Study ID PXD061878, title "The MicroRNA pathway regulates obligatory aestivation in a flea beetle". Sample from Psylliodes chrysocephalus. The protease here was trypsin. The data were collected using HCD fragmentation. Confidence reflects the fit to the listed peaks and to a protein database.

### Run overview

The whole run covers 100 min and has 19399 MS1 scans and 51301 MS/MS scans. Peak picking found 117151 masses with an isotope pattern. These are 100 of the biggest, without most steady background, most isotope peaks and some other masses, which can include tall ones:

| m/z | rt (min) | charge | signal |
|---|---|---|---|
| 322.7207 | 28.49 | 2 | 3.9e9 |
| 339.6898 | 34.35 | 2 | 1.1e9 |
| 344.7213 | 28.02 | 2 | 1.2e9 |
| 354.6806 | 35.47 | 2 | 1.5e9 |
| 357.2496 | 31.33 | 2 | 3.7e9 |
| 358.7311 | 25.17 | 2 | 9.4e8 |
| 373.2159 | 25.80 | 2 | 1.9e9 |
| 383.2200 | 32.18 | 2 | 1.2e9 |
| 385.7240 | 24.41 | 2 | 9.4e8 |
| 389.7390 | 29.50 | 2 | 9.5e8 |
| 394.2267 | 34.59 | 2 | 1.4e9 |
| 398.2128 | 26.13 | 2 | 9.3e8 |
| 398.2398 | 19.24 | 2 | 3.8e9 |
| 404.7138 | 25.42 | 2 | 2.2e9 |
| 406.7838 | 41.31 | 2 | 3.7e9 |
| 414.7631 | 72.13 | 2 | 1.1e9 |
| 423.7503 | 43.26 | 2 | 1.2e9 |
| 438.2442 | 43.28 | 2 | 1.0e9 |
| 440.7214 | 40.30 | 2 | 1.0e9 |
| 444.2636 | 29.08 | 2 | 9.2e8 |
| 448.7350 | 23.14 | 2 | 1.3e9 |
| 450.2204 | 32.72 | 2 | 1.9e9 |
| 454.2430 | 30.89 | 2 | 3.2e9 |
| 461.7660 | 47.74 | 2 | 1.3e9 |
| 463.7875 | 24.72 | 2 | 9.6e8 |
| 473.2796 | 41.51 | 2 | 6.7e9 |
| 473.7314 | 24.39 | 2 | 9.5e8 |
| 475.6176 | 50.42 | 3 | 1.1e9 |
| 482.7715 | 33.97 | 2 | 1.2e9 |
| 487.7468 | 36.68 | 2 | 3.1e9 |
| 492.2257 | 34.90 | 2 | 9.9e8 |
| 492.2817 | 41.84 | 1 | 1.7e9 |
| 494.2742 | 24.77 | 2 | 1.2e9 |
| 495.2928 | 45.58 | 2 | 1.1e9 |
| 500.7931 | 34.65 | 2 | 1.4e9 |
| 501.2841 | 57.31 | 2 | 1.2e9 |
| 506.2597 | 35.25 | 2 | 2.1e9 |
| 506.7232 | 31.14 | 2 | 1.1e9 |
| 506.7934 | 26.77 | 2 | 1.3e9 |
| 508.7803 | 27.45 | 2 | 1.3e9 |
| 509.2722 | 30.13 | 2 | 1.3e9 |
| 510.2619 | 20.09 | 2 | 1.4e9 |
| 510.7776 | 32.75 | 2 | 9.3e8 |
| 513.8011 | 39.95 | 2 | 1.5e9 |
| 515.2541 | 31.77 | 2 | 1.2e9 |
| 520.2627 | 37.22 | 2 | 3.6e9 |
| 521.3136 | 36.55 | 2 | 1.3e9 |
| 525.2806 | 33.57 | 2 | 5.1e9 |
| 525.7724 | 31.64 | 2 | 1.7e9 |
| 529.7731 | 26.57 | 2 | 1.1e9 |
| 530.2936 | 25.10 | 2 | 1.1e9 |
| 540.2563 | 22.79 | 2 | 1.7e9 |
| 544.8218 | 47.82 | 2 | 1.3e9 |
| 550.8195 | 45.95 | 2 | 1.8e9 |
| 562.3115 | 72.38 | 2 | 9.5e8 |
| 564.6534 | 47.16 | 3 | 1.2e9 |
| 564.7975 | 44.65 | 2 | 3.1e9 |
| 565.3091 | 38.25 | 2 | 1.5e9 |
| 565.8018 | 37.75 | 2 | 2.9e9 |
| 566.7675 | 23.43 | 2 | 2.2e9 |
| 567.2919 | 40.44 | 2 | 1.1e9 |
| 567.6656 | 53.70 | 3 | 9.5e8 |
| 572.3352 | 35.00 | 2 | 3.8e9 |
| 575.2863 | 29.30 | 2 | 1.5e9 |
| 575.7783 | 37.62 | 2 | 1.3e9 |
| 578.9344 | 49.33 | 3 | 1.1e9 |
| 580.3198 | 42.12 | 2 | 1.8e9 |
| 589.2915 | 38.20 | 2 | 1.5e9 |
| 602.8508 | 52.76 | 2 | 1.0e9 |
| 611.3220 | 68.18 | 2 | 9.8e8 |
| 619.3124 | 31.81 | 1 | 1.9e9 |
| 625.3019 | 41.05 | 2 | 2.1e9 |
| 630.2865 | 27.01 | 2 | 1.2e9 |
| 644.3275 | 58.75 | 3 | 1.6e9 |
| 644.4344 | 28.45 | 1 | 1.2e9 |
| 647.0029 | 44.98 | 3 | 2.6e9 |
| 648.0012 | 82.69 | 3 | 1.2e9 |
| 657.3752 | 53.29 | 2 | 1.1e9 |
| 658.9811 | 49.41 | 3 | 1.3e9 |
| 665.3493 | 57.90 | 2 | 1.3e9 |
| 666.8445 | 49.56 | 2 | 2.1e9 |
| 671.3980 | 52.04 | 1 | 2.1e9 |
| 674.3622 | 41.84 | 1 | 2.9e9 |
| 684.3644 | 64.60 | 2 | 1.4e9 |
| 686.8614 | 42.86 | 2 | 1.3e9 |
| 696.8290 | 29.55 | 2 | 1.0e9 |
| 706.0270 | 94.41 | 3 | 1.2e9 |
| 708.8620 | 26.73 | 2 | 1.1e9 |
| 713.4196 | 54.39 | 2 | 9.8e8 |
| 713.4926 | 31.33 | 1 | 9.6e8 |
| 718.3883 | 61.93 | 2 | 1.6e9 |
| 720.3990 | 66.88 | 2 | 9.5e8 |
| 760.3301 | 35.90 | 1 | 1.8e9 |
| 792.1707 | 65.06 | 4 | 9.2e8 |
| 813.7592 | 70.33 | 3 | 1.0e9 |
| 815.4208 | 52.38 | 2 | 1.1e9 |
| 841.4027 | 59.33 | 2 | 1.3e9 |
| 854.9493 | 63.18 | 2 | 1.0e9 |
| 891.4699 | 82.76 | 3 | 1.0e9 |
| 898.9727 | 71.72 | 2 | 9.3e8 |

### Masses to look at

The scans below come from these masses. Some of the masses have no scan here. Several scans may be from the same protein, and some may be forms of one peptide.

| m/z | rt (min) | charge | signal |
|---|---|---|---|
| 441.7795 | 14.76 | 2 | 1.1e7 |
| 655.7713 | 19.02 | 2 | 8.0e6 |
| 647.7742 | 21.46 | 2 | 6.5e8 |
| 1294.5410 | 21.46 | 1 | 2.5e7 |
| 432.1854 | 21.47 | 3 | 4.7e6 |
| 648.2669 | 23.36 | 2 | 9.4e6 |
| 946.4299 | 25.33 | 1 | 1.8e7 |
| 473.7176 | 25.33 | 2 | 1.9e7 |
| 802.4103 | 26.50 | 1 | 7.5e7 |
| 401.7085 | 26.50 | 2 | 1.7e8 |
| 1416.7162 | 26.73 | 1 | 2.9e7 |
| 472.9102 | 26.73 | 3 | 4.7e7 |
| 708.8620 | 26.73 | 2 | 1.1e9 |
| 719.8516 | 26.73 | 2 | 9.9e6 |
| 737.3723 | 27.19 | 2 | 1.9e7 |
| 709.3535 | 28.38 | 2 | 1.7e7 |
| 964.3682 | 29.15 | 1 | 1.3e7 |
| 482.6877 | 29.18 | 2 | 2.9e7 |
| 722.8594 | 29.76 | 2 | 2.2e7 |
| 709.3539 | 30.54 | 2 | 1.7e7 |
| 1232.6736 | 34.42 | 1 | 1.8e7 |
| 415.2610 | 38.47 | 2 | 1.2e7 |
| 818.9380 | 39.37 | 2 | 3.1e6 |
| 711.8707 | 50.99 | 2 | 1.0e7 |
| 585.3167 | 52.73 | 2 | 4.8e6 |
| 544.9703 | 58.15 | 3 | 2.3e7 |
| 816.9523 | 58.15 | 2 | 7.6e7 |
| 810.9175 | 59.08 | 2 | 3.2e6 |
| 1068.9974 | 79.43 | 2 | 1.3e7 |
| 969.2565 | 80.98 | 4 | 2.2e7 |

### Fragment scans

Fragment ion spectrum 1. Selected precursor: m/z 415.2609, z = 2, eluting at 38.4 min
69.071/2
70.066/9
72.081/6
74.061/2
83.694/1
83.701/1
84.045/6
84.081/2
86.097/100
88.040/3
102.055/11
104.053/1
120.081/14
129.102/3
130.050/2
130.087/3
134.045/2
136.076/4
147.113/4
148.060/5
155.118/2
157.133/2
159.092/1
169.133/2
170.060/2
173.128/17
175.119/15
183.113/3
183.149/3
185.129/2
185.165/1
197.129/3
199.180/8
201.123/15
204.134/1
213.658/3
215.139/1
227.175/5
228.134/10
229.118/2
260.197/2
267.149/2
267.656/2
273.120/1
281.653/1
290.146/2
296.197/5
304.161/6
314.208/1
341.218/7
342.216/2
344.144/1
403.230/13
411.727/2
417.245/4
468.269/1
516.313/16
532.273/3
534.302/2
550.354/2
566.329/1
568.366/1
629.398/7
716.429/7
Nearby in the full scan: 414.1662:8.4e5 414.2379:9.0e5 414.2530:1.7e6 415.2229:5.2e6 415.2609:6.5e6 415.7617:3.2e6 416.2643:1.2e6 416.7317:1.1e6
Proposed peptide: LSILIDR (35%) or LSLIIDR (30%) or LSLLIDR (30%)
These differ only by I and L, which have the same mass.
From: Phosphatidylinositol-3-phosphatase SAC1 (PSYICH_LOCUS11189, A0A9P0CW51)
Peak annotations (first sequence): 86.097 = immonium L/I; 88.040 = immonium D; 173.128 = a2; 175.119 = y1; 183.113 = b2-H2O; 199.180 = int. IL-CO; 201.123 = b2; 227.175 = int. IL; 229.118 = int. ID; 273.120 = y2-NH3; 290.146 = y2; 296.197 = b3-H2O; 314.208 = b3; 403.230 = y3; 516.313 = y4; 629.398 = y5; 716.429 = y6

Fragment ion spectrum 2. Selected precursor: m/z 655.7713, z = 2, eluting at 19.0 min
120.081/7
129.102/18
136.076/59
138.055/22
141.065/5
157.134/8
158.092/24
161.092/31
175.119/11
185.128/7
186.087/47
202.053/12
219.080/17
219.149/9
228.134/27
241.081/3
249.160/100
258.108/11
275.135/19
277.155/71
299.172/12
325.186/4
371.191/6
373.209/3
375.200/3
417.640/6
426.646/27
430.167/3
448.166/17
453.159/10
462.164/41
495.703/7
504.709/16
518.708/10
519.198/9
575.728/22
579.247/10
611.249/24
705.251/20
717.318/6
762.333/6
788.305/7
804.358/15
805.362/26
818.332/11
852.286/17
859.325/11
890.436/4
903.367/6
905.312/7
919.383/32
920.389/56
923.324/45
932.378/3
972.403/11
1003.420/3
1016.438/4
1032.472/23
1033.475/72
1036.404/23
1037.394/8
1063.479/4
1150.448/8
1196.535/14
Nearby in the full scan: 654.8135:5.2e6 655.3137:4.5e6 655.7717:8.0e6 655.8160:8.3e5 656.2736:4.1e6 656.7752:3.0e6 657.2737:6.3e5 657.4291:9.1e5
Proposed peptide: AM[Oxidation]KDDC[Carbamidomethyl]DALNAA (99%)
From: Uncharacterized protein (PSYICH_LOCUS2983, A0A9P0CMK9)
Peak annotations: 161.092 = y2; 219.080 = b2; 258.108 = y3-NH3; 275.135 = y3; 299.172 = int. ALN; 371.191 = y4-NH3; 417.640 = b7-H2O++; 426.646 = b7++; 453.159 = b8-H2O++; 462.164 = b8++; 518.708 = b9++; 575.728 = b10++; 611.249 = b11++; 852.286 = b7; 859.325 = b8-CH4SO; 905.312 = b8-H2O; 923.324 = b8; 972.403 = b9-CH4SO; 1036.404 = b9; 1150.448 = b10

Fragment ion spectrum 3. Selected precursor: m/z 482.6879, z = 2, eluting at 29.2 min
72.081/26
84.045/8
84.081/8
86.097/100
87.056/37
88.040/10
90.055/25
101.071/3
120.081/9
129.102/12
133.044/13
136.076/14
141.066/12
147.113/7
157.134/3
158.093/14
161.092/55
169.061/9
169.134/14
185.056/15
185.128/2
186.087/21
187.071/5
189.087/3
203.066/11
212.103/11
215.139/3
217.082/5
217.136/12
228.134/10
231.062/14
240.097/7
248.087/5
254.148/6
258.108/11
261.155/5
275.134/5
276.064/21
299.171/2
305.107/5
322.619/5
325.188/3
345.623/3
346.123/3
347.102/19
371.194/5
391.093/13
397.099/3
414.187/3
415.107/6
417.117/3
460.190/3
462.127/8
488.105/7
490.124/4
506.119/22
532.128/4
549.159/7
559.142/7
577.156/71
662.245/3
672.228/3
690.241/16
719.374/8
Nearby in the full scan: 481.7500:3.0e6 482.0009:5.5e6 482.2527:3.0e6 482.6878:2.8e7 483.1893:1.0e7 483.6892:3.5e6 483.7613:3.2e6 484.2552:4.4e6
Relative to scan 2, this peptide measures about 346.17 Da lighter. The peaks in common include that scan's y2 and y3. Moved by the same mass: scan 2's b7 to 506.119 (b4 here), b8 to 577.156 (b5 here), b9 to 690.241 (b6 here).
Proposed peptide: DDC[Carbamidomethyl]DALNAA (99%)
From: Uncharacterized protein (PSYICH_LOCUS2983, A0A9P0CMK9)
Peak annotations: 86.097 = immonium L/I; 87.056 = immonium N; 88.040 = a1; 90.055 = y1; 133.044 = immonium C(cam); 157.134 = int. AL-CO; 158.093 = int. NA-CO; 161.092 = y2; 185.128 = int. AL; 186.087 = int. NA; 187.071 = int. DA; 203.066 = a2; 228.134 = int. LN; 231.062 = b2; 258.108 = y3-NH3; 275.134 = y3; 276.064 = int. DC[Carbamidomethyl]; 299.171 = int. ALN; 347.102 = int. C[Carbamidomethyl]DA; 371.194 = y4-NH3; 391.093 = b3; 460.190 = int. C[Carbamidomethyl]DAL; 462.127 = int. DC[Carbamidomethyl]DA; 488.105 = b4-H2O; 506.119 = b4; 549.159 = a5; 559.142 = b5-H2O; 577.156 = b5; 662.245 = a6; 672.228 = b6-H2O; 690.241 = b6

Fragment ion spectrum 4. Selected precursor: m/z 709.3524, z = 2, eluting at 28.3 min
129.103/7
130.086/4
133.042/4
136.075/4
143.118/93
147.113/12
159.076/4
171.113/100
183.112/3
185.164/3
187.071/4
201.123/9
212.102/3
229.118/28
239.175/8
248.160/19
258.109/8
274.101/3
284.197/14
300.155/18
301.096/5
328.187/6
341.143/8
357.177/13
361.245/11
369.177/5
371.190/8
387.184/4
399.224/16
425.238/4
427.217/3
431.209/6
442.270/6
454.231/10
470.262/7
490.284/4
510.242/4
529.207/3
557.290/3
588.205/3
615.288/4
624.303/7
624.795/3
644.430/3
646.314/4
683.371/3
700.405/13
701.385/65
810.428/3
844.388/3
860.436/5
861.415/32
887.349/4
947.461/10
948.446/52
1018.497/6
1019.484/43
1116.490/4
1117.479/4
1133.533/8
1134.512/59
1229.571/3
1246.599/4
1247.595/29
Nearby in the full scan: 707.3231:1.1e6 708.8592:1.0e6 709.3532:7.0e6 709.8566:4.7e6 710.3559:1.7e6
Proposed peptide: AVLDASC[Carbamidomethyl]PNQ[Deamidated]ITK (85%) or AVLDASC[Carbamidomethyl]PN[Deamidated]QITK (15%)
Localization is not certain.
From: Uncharacterized protein (PSYICH_LOCUS2983, A0A9P0CMK9)
Peak annotations (first sequence): 129.103 = y1-H2O; 130.086 = y1-NH3; 133.042 = immonium C(cam); 143.118 = a2; 147.113 = y1; 159.076 = int. AS; 171.113 = b2; 187.071 = int. DA; 201.123 = int. LD-CO; 212.102 = int. PN; 229.118 = int. LD; 248.160 = y2; 274.101 = int. DAS; 284.197 = b3; 300.155 = int. LDA; 328.187 = int. VLD; 341.143 = int. PNQ[Deamidated]; 357.177 = int. NQ[Deamidated]I; 361.245 = y3; 399.224 = b4; 431.209 = y7++; 442.270 = a5; 454.231 = int. PNQ[Deamidated]I; 470.262 = b5; 490.284 = y4; 510.242 = y9++; 557.290 = b6; 624.303 = y11++; 683.371 = y6-H2O; 701.385 = y6; 844.388 = y7-NH3; 861.415 = y7; 948.446 = y8; 1019.484 = y9; 1116.490 = y10-H2O; 1117.479 = y10-NH3; 1134.512 = y10; 1247.595 = y11

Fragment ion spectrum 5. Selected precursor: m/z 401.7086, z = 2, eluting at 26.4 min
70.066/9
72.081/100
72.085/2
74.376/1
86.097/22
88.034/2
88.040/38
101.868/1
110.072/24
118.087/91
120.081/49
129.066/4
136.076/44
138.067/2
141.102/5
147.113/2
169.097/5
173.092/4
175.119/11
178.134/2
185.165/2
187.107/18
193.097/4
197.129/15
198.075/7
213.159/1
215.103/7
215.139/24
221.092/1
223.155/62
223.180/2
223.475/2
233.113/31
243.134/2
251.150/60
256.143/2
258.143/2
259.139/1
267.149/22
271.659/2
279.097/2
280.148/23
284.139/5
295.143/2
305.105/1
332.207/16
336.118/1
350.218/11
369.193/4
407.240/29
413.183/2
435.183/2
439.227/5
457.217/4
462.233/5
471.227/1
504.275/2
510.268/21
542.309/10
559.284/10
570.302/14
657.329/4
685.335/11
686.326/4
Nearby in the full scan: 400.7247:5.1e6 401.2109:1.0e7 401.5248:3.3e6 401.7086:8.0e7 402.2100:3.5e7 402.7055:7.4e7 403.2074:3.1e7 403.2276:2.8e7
Proposed peptide: HIVGYDV (95%)
From: ATP synthase subunit g (PSYICH_LOCUS479, A0A9P0G6K1)
Peak annotations: 72.081 = immonium V; 86.097 = immonium L/I; 88.040 = immonium D; 110.072 = immonium H; 118.087 = y1; 136.076 = immonium Y; 185.165 = int. IV-CO; 193.097 = int. GY-CO; 213.159 = int. IV; 215.103 = y2-H2O; 221.092 = int. GY; 223.155 = a2; 233.113 = y2; 251.150 = b2; 279.097 = int. YD; 332.207 = b3-H2O; 336.118 = int. GYD; 350.218 = b3; 407.240 = b4; 435.183 = y4-H2O; 542.309 = a5; 570.302 = b5; 685.335 = b6

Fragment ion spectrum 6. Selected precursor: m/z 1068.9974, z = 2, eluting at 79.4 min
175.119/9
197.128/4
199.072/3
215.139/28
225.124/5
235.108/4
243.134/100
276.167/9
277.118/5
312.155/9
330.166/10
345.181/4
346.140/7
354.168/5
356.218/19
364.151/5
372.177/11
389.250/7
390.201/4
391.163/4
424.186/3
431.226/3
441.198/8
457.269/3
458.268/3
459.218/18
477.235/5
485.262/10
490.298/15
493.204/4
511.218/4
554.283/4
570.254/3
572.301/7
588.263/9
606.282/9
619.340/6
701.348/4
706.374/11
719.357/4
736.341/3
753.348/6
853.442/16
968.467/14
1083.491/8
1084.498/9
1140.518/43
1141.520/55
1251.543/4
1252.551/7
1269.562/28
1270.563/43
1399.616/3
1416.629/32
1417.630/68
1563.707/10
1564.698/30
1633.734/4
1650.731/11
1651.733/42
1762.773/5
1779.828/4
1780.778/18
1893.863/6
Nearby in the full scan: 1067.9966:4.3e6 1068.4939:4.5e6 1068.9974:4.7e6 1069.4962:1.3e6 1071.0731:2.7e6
Proposed peptide: unknown
Several fragments fit a peptide of similar m/z: IEIESFFEGDDFSETLTR, 2+, precursor 1068.00. Ions: 175.119 = y1; 243.134 = b2; 276.167 = y2; 356.218 = b3; 389.250 = y3; 485.262 = b4; 490.298 = y4; 619.340 = y5; 706.374 = y6; 719.357 = b6; 853.442 = y7; 968.467 = y8; 1083.491 = y9; 1140.518 = y10; 1269.562 = y11; 1416.629 = y12; 1563.707 = y13; 1650.731 = y14

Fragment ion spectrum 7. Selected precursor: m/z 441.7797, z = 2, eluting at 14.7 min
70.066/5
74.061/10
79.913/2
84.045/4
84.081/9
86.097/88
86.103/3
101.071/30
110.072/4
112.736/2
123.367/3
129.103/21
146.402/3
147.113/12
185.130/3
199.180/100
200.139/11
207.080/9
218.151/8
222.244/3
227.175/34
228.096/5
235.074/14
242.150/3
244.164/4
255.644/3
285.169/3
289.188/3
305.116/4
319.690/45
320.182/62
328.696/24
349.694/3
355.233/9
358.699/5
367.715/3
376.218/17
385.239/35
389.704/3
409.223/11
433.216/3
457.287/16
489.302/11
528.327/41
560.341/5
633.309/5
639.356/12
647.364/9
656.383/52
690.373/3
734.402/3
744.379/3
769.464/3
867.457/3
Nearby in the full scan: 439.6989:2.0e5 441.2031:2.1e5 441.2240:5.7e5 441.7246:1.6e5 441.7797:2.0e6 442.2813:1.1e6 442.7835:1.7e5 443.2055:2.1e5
Proposed peptide: LLQAGRPK (99%)
From: ATP synthase subunit g (PSYICH_LOCUS479, A0A9P0G6K1)
Peak annotations: 70.066 = immonium P; 84.045 = immonium Q-NH3; 84.081 = immonium K-NH3; 86.097 = immonium L/I; 101.071 = immonium Q; 129.103 = y1-H2O; 147.113 = y1; 199.180 = a2; 227.175 = b2; 242.150 = int. LQ; 244.164 = y2; 285.169 = int. AGR; 320.182 = y6-NH3++; 328.696 = y6++; 355.233 = b3; 385.239 = y7++; 457.287 = y4; 528.327 = y5; 639.356 = y6-NH3; 656.383 = y6; 769.464 = y7

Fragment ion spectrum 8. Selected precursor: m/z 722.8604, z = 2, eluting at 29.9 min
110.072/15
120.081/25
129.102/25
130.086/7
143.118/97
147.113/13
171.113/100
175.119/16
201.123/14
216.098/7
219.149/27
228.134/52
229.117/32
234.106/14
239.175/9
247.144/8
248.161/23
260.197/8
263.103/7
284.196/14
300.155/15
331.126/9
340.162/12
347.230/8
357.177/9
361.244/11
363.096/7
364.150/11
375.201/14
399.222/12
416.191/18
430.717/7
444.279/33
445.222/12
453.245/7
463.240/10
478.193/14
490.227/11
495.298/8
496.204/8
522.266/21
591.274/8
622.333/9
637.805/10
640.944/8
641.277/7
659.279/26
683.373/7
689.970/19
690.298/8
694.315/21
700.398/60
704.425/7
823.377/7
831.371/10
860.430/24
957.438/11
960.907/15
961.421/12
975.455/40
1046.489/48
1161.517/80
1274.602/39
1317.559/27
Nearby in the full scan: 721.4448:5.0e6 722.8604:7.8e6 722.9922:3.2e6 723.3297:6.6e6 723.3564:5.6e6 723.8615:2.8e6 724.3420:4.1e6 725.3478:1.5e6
Relative to scan 4, the neutral mass is about 27.02 Da heavier. Shared peaks include that scan's b2, b3, b4, y1, y2 and y3. Shifted by that mass, divided by the ion's charge: scan 4's y8 to 975.455, y9 to 1046.489, y10 to 1161.517, y11 to 1274.602, y11++ to 637.805.
Proposed peptide: AVLDAS[Formyl]C[Carbamidomethyl]PNQITK (90%)
From: Uncharacterized protein (PSYICH_LOCUS2983, A0A9P0CMK9)
Peak annotations: 129.102 = y1-H2O; 130.086 = y1-NH3; 143.118 = a2; 147.113 = y1; 171.113 = b2; 201.123 = int. LD-CO; 229.117 = int. LD; 248.161 = y2; 284.196 = b3; 300.155 = int. LDA; 340.162 = int. PNQ; 361.244 = y3; 399.222 = b4; 430.717 = y7++; 453.245 = int. PNQI; 637.805 = y11++; 683.373 = y6-NH3; 700.398 = y6; 860.430 = y7; 957.438 = y8-H2O; 975.455 = y8; 1046.489 = y9; 1161.517 = y10; 1274.602 = y11

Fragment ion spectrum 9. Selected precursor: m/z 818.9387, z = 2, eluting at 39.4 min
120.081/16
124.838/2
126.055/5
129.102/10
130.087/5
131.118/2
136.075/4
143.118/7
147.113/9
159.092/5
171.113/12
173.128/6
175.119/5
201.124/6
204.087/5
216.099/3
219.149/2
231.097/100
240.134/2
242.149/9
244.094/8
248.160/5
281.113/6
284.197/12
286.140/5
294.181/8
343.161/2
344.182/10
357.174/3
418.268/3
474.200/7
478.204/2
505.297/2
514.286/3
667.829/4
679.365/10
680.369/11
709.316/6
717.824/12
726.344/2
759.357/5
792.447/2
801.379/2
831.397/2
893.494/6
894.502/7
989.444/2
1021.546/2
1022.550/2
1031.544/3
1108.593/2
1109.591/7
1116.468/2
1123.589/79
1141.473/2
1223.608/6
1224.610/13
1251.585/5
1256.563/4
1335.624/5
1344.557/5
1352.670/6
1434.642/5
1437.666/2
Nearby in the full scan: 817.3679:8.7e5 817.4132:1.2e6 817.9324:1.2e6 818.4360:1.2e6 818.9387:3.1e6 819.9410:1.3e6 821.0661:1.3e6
Proposed peptide: GLLQDSQTISSSGITK as its M+2 isotope (95%)
From: Ubiquitin-like domain-containing protein (PSYICH_LOCUS15493, A0A9P0GNV4)
Peak annotations: 129.102 = y1-H2O; 130.087 = y1-NH3; 143.118 = a2; 147.113 = y1; 171.113 = b2; 248.160 = y2; 284.197 = b3; 418.268 = y4; 505.297 = y5; 667.829 = y13-NH3++; 679.365 = y7; 680.369 = y7 isotope; 792.447 = y8; 893.494 = y9; 894.502 = y9 isotope; 1021.546 = y10; 1022.550 = y10 isotope; 1108.593 = y11; 1109.591 = y11 isotope; 1223.608 = y12; 1224.610 = y12 isotope

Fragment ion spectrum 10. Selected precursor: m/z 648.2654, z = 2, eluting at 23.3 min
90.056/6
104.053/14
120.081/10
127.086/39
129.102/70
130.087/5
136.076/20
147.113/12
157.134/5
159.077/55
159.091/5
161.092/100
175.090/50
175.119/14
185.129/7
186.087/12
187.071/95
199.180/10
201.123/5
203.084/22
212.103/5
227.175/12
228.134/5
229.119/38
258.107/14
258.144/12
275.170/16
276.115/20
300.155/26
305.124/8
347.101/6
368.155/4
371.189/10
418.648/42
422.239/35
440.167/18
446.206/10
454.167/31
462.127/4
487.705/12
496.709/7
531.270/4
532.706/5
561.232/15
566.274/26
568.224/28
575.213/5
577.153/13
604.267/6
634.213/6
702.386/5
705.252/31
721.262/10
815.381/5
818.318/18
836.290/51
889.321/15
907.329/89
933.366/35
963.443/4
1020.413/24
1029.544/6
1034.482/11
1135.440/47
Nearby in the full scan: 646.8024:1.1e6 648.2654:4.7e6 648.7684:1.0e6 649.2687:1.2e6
Against scan 2, this peptide measures about 15.01 Da lighter. Shared peaks include scan 2's y2. Shifted by that mass, divided by the ion's charge: scan 2's b10 to 1135.440, b10++ to 568.224.
Proposed peptide: AMKDDC[Carbamidomethyl]DALN[Deamidated]AA (99%)
From: Uncharacterized protein (PSYICH_LOCUS2983, A0A9P0CMK9)
Peak annotations: 90.056 = y1; 104.053 = immonium M; 157.134 = int. AL-CO; 159.077 = int. DA-CO; 161.092 = y2; 175.090 = a2; 185.129 = int. AL; 187.071 = int. DA; 201.123 = int. LN[Deamidated]-CO; 203.084 = b2; 229.119 = int. LN[Deamidated]; 258.107 = y3-H2O; 276.115 = y3; 300.155 = int. DAL; 347.101 = int. C[Carbamidomethyl]DA; 371.189 = y4-H2O; 418.648 = b7++; 446.206 = b4; 454.167 = b8++; 462.127 = int. DC[Carbamidomethyl]DA; 561.232 = b5; 568.224 = b10++; 721.262 = b6; 836.290 = b7; 889.321 = b8-H2O; 907.329 = b8; 1020.413 = b9; 1135.440 = b10

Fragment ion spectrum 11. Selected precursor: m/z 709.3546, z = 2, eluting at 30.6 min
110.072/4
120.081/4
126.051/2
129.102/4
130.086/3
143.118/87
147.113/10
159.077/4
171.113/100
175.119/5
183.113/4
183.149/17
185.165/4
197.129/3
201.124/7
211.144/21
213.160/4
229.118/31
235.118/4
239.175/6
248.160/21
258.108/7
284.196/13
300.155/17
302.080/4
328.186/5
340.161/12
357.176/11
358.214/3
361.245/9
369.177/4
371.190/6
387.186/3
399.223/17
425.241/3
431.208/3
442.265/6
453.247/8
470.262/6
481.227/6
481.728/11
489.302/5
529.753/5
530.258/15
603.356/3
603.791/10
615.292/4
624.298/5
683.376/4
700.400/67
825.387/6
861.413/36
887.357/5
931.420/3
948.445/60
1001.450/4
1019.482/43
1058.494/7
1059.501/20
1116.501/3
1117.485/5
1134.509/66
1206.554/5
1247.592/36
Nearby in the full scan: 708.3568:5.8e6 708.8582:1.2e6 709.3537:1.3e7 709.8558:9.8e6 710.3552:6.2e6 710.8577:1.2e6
The same precursor as scan 4, but 2 min later. A modification may sit on another residue here, which would move the fragments between the two sites. Shared peaks include scan 4's y3, y7, y7++, y8, y9, y10, y11 and y11++.
Proposed peptide: AVLDASC[Carbamidomethyl]PN[Deamidated]QITK (90%)
From: Uncharacterized protein (PSYICH_LOCUS2983, A0A9P0CMK9)
Peak annotations: 129.102 = y1-H2O; 130.086 = y1-NH3; 143.118 = a2; 147.113 = y1; 159.077 = int. AS; 171.113 = b2; 185.165 = int. VL-CO; 201.124 = int. LD-CO; 213.160 = int. VL; 229.118 = int. LD; 248.160 = y2; 284.196 = b3; 300.155 = int. LDA; 328.186 = int. VLD; 357.176 = int. N[Deamidated]QI; 361.245 = y3; 387.186 = int. LDAS; 399.223 = b4; 431.208 = y7++; 442.265 = a5; 470.262 = b5; 489.302 = y4; 615.292 = y11-H2O++; 624.298 = y11++; 683.376 = y6-H2O; 861.413 = y7; 931.420 = y8-NH3; 948.445 = y8; 1019.482 = y9; 1116.501 = y10-H2O; 1117.485 = y10-NH3; 1134.509 = y10; 1247.592 = y11

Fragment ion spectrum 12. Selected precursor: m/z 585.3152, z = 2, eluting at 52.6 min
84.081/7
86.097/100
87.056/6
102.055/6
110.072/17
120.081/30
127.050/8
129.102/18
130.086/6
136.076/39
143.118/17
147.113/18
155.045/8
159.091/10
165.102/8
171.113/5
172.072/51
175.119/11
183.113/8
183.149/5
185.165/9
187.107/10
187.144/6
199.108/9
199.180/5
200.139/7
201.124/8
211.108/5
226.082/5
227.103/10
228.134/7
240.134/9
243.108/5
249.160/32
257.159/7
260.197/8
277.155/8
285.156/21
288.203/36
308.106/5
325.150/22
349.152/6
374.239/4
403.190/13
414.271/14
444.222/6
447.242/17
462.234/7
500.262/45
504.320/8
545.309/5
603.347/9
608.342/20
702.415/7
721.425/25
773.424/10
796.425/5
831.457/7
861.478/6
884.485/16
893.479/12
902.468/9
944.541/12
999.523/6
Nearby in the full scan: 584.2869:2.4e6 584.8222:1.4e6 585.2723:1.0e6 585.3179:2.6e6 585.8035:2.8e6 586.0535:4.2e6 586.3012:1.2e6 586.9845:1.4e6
Proposed peptide: GLPEDIMPGIK (99%)
From: Ubiquitin-like domain-containing protein (PSYICH_LOCUS15493, A0A9P0GNV4)
Peak annotations: 84.081 = immonium K-NH3; 86.097 = immonium L/I; 102.055 = immonium E; 129.102 = y1-H2O; 130.086 = y1-NH3; 143.118 = a2; 147.113 = y1; 171.113 = b2; 260.197 = y2; 414.271 = y4; 500.262 = y9++; 545.309 = y5; 773.424 = y7; 902.468 = y8; 999.523 = y9
Probably mixed in: GNLYISFNIK, 2+, precursor 584.82. Ions: 172.072 = b2; 285.156 = b3; 374.239 = y3; 608.342 = y5; 721.425 = y6; 884.485 = y7

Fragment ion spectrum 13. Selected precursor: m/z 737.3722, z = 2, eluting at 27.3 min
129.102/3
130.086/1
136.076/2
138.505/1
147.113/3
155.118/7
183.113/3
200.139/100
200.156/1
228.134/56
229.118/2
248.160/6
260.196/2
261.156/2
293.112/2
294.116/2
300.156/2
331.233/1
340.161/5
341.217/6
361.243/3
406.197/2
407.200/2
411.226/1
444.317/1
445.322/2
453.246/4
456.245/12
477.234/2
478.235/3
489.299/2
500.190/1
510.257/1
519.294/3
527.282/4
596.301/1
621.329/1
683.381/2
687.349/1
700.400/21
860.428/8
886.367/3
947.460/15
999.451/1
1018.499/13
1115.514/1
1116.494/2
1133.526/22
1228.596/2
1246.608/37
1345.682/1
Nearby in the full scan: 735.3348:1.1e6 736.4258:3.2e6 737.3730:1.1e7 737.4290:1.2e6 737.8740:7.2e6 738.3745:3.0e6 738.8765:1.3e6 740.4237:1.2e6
Compared with scan 8, this peptide measures about 29.02 Da heavier. Shared peaks include that scan's y1, y2, y3, y6 and y7.
Proposed peptide: [Carbamidomethyl]-AVLDASC[Carbamidomethyl]PNQITK (70%) or anything else (30%)
From: Uncharacterized protein (PSYICH_LOCUS2983, A0A9P0CMK9), if the peptide is right
Peak annotations: 129.102 = y1-H2O; 130.086 = y1-NH3; 147.113 = y1; 200.139 = a2; 228.134 = b2; 229.118 = int. LD; 248.160 = y2; 300.156 = int. LDA; 340.161 = int. PNQ; 341.217 = b3; 361.243 = y3; 453.246 = int. PNQI; 456.245 = b4; 489.299 = y4; 500.190 = int. C[Carbamidomethyl]PNQ; 527.282 = b5; 596.301 = b6-H2O; 700.400 = y6; 860.428 = y7; 947.460 = y8; 1018.499 = y9; 1115.514 = y10-H2O; 1116.494 = y10-NH3; 1133.526 = y10; 1228.596 = y11-H2O; 1246.608 = y11; 1345.682 = y12

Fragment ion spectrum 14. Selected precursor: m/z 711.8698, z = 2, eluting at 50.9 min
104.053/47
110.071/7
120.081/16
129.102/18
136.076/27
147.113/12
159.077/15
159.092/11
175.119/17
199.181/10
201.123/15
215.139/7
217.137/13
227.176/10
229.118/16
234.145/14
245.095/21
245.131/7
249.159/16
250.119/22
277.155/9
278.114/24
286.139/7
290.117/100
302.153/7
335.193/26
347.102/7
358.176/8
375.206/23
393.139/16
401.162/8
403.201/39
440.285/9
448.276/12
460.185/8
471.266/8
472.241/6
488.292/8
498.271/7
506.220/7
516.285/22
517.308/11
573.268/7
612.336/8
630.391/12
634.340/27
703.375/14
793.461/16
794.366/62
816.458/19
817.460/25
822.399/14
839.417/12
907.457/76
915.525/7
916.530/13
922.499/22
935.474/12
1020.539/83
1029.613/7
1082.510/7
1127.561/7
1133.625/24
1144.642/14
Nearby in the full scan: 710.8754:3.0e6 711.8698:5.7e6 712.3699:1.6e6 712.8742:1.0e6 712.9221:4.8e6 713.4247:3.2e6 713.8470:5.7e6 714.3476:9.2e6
Proposed peptide: TGMILLC[Carbamidomethyl]GEITSK (99%)
From: S-adenosylmethionine synthase (PSYICH_LOCUS13499, A0A9P0D1E4)
Peak annotations: 104.053 = immonium M; 129.102 = y1-H2O; 147.113 = y1; 159.077 = b2; 199.181 = int. IL-CO; 215.139 = int. IT; 217.137 = int. MI-CO; 227.176 = int. IL; 234.145 = y2; 245.131 = int. MI; 290.117 = b3; 302.153 = int. GMI; 335.193 = y3; 347.102 = int. C[Carbamidomethyl]GE; 375.206 = a4; 403.201 = b4; 448.276 = y4; 460.185 = int. LC[Carbamidomethyl]GE; 488.292 = a5; 498.271 = b5-H2O; 516.285 = b5; 634.340 = y6; 794.366 = y7; 907.457 = y8; 1020.539 = y9; 1133.625 = y10

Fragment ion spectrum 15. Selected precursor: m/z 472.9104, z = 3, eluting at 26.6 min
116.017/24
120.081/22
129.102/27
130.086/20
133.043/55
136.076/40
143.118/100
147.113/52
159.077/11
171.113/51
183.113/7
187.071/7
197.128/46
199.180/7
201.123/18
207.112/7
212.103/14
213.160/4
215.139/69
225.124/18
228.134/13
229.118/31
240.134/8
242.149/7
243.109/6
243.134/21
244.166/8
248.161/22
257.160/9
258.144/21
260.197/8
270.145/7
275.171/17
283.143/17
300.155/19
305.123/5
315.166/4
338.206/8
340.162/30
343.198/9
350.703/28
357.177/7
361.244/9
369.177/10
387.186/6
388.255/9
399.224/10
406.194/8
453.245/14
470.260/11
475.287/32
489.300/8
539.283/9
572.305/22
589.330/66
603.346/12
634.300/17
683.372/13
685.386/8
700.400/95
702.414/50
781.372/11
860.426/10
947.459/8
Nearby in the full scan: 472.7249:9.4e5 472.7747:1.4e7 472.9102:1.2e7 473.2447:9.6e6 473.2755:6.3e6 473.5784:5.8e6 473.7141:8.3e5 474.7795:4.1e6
Compared with scan 4, this peptide measures about 0.98 Da lighter. Recurring here: scan 4's b2, b4, b5, y1, y2 and y3. Shifted by that mass: that scan's y4 to 489.300, y6 to 700.400, y7 to 860.426, y8 to 947.459.
Proposed peptide: AVLDASC[Carbamidomethyl]PNQITK (99%)
From: Uncharacterized protein (PSYICH_LOCUS2983, A0A9P0CMK9)
Peak annotations: 129.102 = y1-H2O; 130.086 = y1-NH3; 133.043 = immonium C(cam); 143.118 = a2; 147.113 = y1; 171.113 = b2; 248.161 = y2; 300.155 = int. LDA; 340.162 = int. PNQ; 343.198 = int. QIT; 350.703 = y6++; 361.244 = y3; 387.186 = int. LDAS; 399.224 = b4; 453.245 = int. PNQI; 470.260 = b5; 489.300 = y4; 539.283 = b6-H2O; 603.346 = y5; 683.372 = y6-NH3; 700.400 = y6; 860.426 = y7; 947.459 = y8

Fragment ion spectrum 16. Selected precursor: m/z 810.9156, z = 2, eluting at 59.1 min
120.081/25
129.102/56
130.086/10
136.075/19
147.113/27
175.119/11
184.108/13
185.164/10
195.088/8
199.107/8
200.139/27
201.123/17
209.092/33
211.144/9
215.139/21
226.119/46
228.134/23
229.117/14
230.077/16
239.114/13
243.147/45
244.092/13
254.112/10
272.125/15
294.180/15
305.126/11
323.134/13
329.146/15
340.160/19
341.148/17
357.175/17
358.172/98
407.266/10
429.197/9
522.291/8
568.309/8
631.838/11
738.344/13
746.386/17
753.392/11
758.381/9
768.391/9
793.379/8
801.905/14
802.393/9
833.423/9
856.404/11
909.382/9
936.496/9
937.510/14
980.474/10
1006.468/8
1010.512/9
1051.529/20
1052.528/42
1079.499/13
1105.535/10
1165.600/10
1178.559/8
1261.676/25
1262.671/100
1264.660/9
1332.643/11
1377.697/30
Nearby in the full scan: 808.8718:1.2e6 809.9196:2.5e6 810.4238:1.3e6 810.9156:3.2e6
Proposed peptide: no reliable match

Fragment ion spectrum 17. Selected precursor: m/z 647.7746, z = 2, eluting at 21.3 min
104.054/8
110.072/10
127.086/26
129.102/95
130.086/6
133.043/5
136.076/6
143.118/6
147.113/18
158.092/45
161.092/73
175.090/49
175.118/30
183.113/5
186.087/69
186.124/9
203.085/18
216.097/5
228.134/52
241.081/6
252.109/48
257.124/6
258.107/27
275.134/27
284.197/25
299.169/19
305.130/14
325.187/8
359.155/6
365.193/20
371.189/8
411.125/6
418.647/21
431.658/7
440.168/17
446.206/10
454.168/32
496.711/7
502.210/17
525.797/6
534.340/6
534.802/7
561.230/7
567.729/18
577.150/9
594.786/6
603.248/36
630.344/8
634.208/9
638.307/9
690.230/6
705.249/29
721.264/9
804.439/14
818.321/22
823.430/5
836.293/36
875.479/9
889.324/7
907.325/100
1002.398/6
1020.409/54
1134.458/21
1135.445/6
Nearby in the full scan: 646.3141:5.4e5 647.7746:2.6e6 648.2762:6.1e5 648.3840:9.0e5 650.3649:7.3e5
Compared with scan 10, the neutral mass is about 0.98 Da lighter. The peaks in common include scan 10's b5, b6, b7, b7++, b8, b8++, b9 and y2. Shifted by that mass, divided by the ion's charge: scan 10's b10 to 1134.458, b10++ to 567.729, y3 to 275.134.
Proposed peptide: AMKDDC[Carbamidomethyl]DALNAA (99%)
From: Uncharacterized protein (PSYICH_LOCUS2983, A0A9P0CMK9)
Peak annotations: 104.054 = immonium M; 133.043 = immonium C(cam); 158.092 = int. NA-CO; 161.092 = y2; 175.090 = a2; 186.087 = int. NA; 203.085 = b2; 228.134 = int. LN; 257.124 = y3-H2O; 258.107 = y3-NH3; 275.134 = y3; 299.169 = int. ALN; 359.155 = int. KDD; 371.189 = y4-NH3; 418.647 = b7++; 446.206 = b4; 454.168 = b8++; 561.230 = b5; 567.729 = b10++; 603.248 = b11++; 721.264 = b6; 836.293 = b7; 889.324 = b8-H2O; 907.325 = b8; 1002.398 = b9-H2O; 1020.409 = b9; 1134.458 = b10

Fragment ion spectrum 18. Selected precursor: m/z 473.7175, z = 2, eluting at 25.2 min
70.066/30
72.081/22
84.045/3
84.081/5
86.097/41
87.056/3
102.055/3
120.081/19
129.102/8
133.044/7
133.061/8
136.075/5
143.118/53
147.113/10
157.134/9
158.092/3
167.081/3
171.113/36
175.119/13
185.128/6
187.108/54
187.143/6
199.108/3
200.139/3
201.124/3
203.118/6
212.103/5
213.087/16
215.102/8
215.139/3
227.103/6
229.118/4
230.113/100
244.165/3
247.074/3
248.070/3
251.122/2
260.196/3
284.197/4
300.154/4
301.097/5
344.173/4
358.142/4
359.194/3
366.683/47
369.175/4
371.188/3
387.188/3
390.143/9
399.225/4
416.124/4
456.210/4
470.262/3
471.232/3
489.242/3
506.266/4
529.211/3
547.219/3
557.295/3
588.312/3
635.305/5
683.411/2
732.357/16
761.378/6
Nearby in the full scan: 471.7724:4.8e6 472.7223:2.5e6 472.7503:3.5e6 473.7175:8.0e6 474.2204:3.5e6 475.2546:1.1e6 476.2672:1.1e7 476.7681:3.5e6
Relative to scan 15, this peptide measures about 470.29 Da lighter. Recurring here: that scan's b2, b4 and b5. Shifted by that mass: scan 15's y5 to 133.061 (y1 here), y6 to 230.113 (y2 here), y7 to 390.143 (y3 here).
Proposed peptide: AVLDASC[Carbamidomethyl]PN (99%)
From: Uncharacterized protein (PSYICH_LOCUS2983, A0A9P0CMK9)
Peak annotations: 70.066 = immonium P; 72.081 = immonium V; 86.097 = immonium L/I; 87.056 = immonium N; 133.044 = immonium C(cam); 133.061 = y1; 143.118 = a2; 171.113 = b2; 201.124 = int. LD-CO; 212.103 = y2-H2O; 213.087 = y2-NH3; 229.118 = int. LD; 230.113 = y2; 248.070 = int. SC[Carbamidomethyl]; 284.197 = b3; 300.154 = int. LDA; 387.188 = int. LDAS; 390.143 = y3; 399.225 = b4; 470.262 = b5; 557.295 = b6

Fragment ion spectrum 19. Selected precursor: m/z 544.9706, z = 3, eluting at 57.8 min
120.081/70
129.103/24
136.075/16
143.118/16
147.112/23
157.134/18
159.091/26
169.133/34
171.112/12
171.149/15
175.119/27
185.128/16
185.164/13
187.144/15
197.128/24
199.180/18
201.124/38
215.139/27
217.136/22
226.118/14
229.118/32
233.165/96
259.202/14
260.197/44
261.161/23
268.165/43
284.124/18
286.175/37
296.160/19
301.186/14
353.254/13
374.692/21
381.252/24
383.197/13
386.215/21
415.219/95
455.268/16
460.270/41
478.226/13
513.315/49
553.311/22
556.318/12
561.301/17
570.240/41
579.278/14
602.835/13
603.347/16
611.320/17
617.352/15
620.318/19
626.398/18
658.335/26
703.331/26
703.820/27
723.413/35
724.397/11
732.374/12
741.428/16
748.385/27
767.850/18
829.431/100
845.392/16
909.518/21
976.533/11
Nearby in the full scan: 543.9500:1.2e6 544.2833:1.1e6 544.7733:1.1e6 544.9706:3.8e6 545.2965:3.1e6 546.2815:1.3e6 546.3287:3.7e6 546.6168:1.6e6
Proposed peptide: VELSPPTPADIPQIR (99%)
From: ATP synthase subunit g (PSYICH_LOCUS479, A0A9P0G6K1)
Peak annotations: 175.119 = y1; 201.124 = a2; 229.118 = b2; 455.268 = y8++; 513.315 = y4; 602.835 = y11++; 626.398 = y5; 723.413 = y6-H2O; 724.397 = b7; 741.428 = y6; 909.518 = y8

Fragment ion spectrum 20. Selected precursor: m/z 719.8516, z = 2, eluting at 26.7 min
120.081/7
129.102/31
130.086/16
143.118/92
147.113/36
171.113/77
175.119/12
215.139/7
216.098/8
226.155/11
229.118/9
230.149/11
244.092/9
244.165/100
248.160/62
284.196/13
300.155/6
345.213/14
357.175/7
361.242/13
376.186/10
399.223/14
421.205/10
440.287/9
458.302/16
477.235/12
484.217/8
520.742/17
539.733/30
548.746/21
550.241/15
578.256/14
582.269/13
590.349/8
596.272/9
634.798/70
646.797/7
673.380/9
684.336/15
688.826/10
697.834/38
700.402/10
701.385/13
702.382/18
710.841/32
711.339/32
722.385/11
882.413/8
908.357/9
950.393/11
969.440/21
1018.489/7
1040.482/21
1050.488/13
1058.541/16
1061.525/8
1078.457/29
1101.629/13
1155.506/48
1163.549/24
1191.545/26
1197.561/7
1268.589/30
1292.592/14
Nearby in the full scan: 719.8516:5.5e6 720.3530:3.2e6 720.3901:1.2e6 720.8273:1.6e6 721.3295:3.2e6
Proposed peptide: unassigned

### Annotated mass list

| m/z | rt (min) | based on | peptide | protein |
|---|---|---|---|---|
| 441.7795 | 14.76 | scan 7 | LLQAGRPK | ATP synthase subunit g (A0A9P0G6K1) |
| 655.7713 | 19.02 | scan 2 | AM[Oxidation]KDDC[Carbamidomethyl]DALNAA | Uncharacterized protein (A0A9P0CMK9) |
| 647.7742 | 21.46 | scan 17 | AMKDDC[Carbamidomethyl]DALNAA | Uncharacterized protein (A0A9P0CMK9) |
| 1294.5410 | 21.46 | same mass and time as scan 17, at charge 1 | AMKDDC[Carbamidomethyl]DALNAA | Uncharacterized protein (A0A9P0CMK9) |
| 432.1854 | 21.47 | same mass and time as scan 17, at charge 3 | AMKDDC[Carbamidomethyl]DALNAA | Uncharacterized protein (A0A9P0CMK9) |
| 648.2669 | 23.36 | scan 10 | AMKDDC[Carbamidomethyl]DALN[Deamidated]AA | Uncharacterized protein (A0A9P0CMK9) |
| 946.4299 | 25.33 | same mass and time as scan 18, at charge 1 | AVLDASC[Carbamidomethyl]PN | Uncharacterized protein (A0A9P0CMK9) |
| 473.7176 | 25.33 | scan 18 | AVLDASC[Carbamidomethyl]PN | Uncharacterized protein (A0A9P0CMK9) |
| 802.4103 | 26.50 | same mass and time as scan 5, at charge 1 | HIVGYDV | ATP synthase subunit g (A0A9P0G6K1) |
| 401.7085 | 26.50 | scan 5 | HIVGYDV | ATP synthase subunit g (A0A9P0G6K1) |
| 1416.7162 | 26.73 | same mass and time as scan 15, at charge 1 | AVLDASC[Carbamidomethyl]PNQITK | Uncharacterized protein (A0A9P0CMK9) |
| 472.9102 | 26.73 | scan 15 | AVLDASC[Carbamidomethyl]PNQITK | Uncharacterized protein (A0A9P0CMK9) |
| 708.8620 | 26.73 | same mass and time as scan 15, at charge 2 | AVLDASC[Carbamidomethyl]PNQITK | Uncharacterized protein (A0A9P0CMK9) |
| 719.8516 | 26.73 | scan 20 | unassigned | - |
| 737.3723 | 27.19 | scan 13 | [Carbamidomethyl]-AVLDASC[Carbamidomethyl]PNQITK (uncertain) | Uncharacterized protein (A0A9P0CMK9), if the peptide is right |
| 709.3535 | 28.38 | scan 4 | AVLDASC[Carbamidomethyl]PNQ[Deamidated]ITK (site uncertain) | Uncharacterized protein (A0A9P0CMK9) |
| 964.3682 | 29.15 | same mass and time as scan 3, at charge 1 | DDC[Carbamidomethyl]DALNAA | Uncharacterized protein (A0A9P0CMK9) |
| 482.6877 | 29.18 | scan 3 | DDC[Carbamidomethyl]DALNAA | Uncharacterized protein (A0A9P0CMK9) |
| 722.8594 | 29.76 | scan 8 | AVLDAS[Formyl]C[Carbamidomethyl]PNQITK | Uncharacterized protein (A0A9P0CMK9) |
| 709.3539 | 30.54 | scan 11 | AVLDASC[Carbamidomethyl]PN[Deamidated]QITK | Uncharacterized protein (A0A9P0CMK9) |
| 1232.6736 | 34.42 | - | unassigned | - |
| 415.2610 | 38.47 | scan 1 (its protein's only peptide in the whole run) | LSILIDR (I or L uncertain) | Phosphatidylinositol-3-phosphatase SAC1 (A0A9P0CW51) (rests on one peptide) |
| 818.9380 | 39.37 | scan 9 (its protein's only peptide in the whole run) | GLLQDSQTISSSGITK as its M+2 isotope | Ubiquitin-like domain-containing protein (A0A9P0GNV4) (rests on one peptide) |
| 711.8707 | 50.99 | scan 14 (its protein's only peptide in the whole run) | TGMILLC[Carbamidomethyl]GEITSK | S-adenosylmethionine synthase (A0A9P0D1E4) (rests on one peptide) |
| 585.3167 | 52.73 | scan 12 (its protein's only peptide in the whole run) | GLPEDIMPGIK | Ubiquitin-like domain-containing protein (A0A9P0GNV4) (rests on one peptide) |
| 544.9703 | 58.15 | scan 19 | VELSPPTPADIPQIR | ATP synthase subunit g (A0A9P0G6K1) |
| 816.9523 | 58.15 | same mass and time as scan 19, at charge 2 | VELSPPTPADIPQIR | ATP synthase subunit g (A0A9P0G6K1) |
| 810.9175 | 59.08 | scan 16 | unassigned | - |
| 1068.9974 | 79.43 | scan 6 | unassigned | - |
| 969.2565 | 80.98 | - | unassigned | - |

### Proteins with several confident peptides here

- Scans 2, 3, 4, 8, 10, 11, 15, 17 and 18: 4 peptides of Uncharacterized protein (PSYICH_LOCUS2983, A0A9P0CMK9). These scans cover residues 194-206 and 219-230 of its 230 residues. Scan 13 may belong here too.
- Scans 5, 7 and 19: 3 peptides of ATP synthase subunit g (PSYICH_LOCUS479, A0A9P0G6K1). These scans cover residues 15-22, 32-46 and 93-99 of its 99 residues.
- Scans 9 and 12: 2 peptides of Ubiquitin-like domain-containing protein (PSYICH_LOCUS15493, A0A9P0GNV4). These scans cover residues 121-136 and 187-197 of its 299 residues.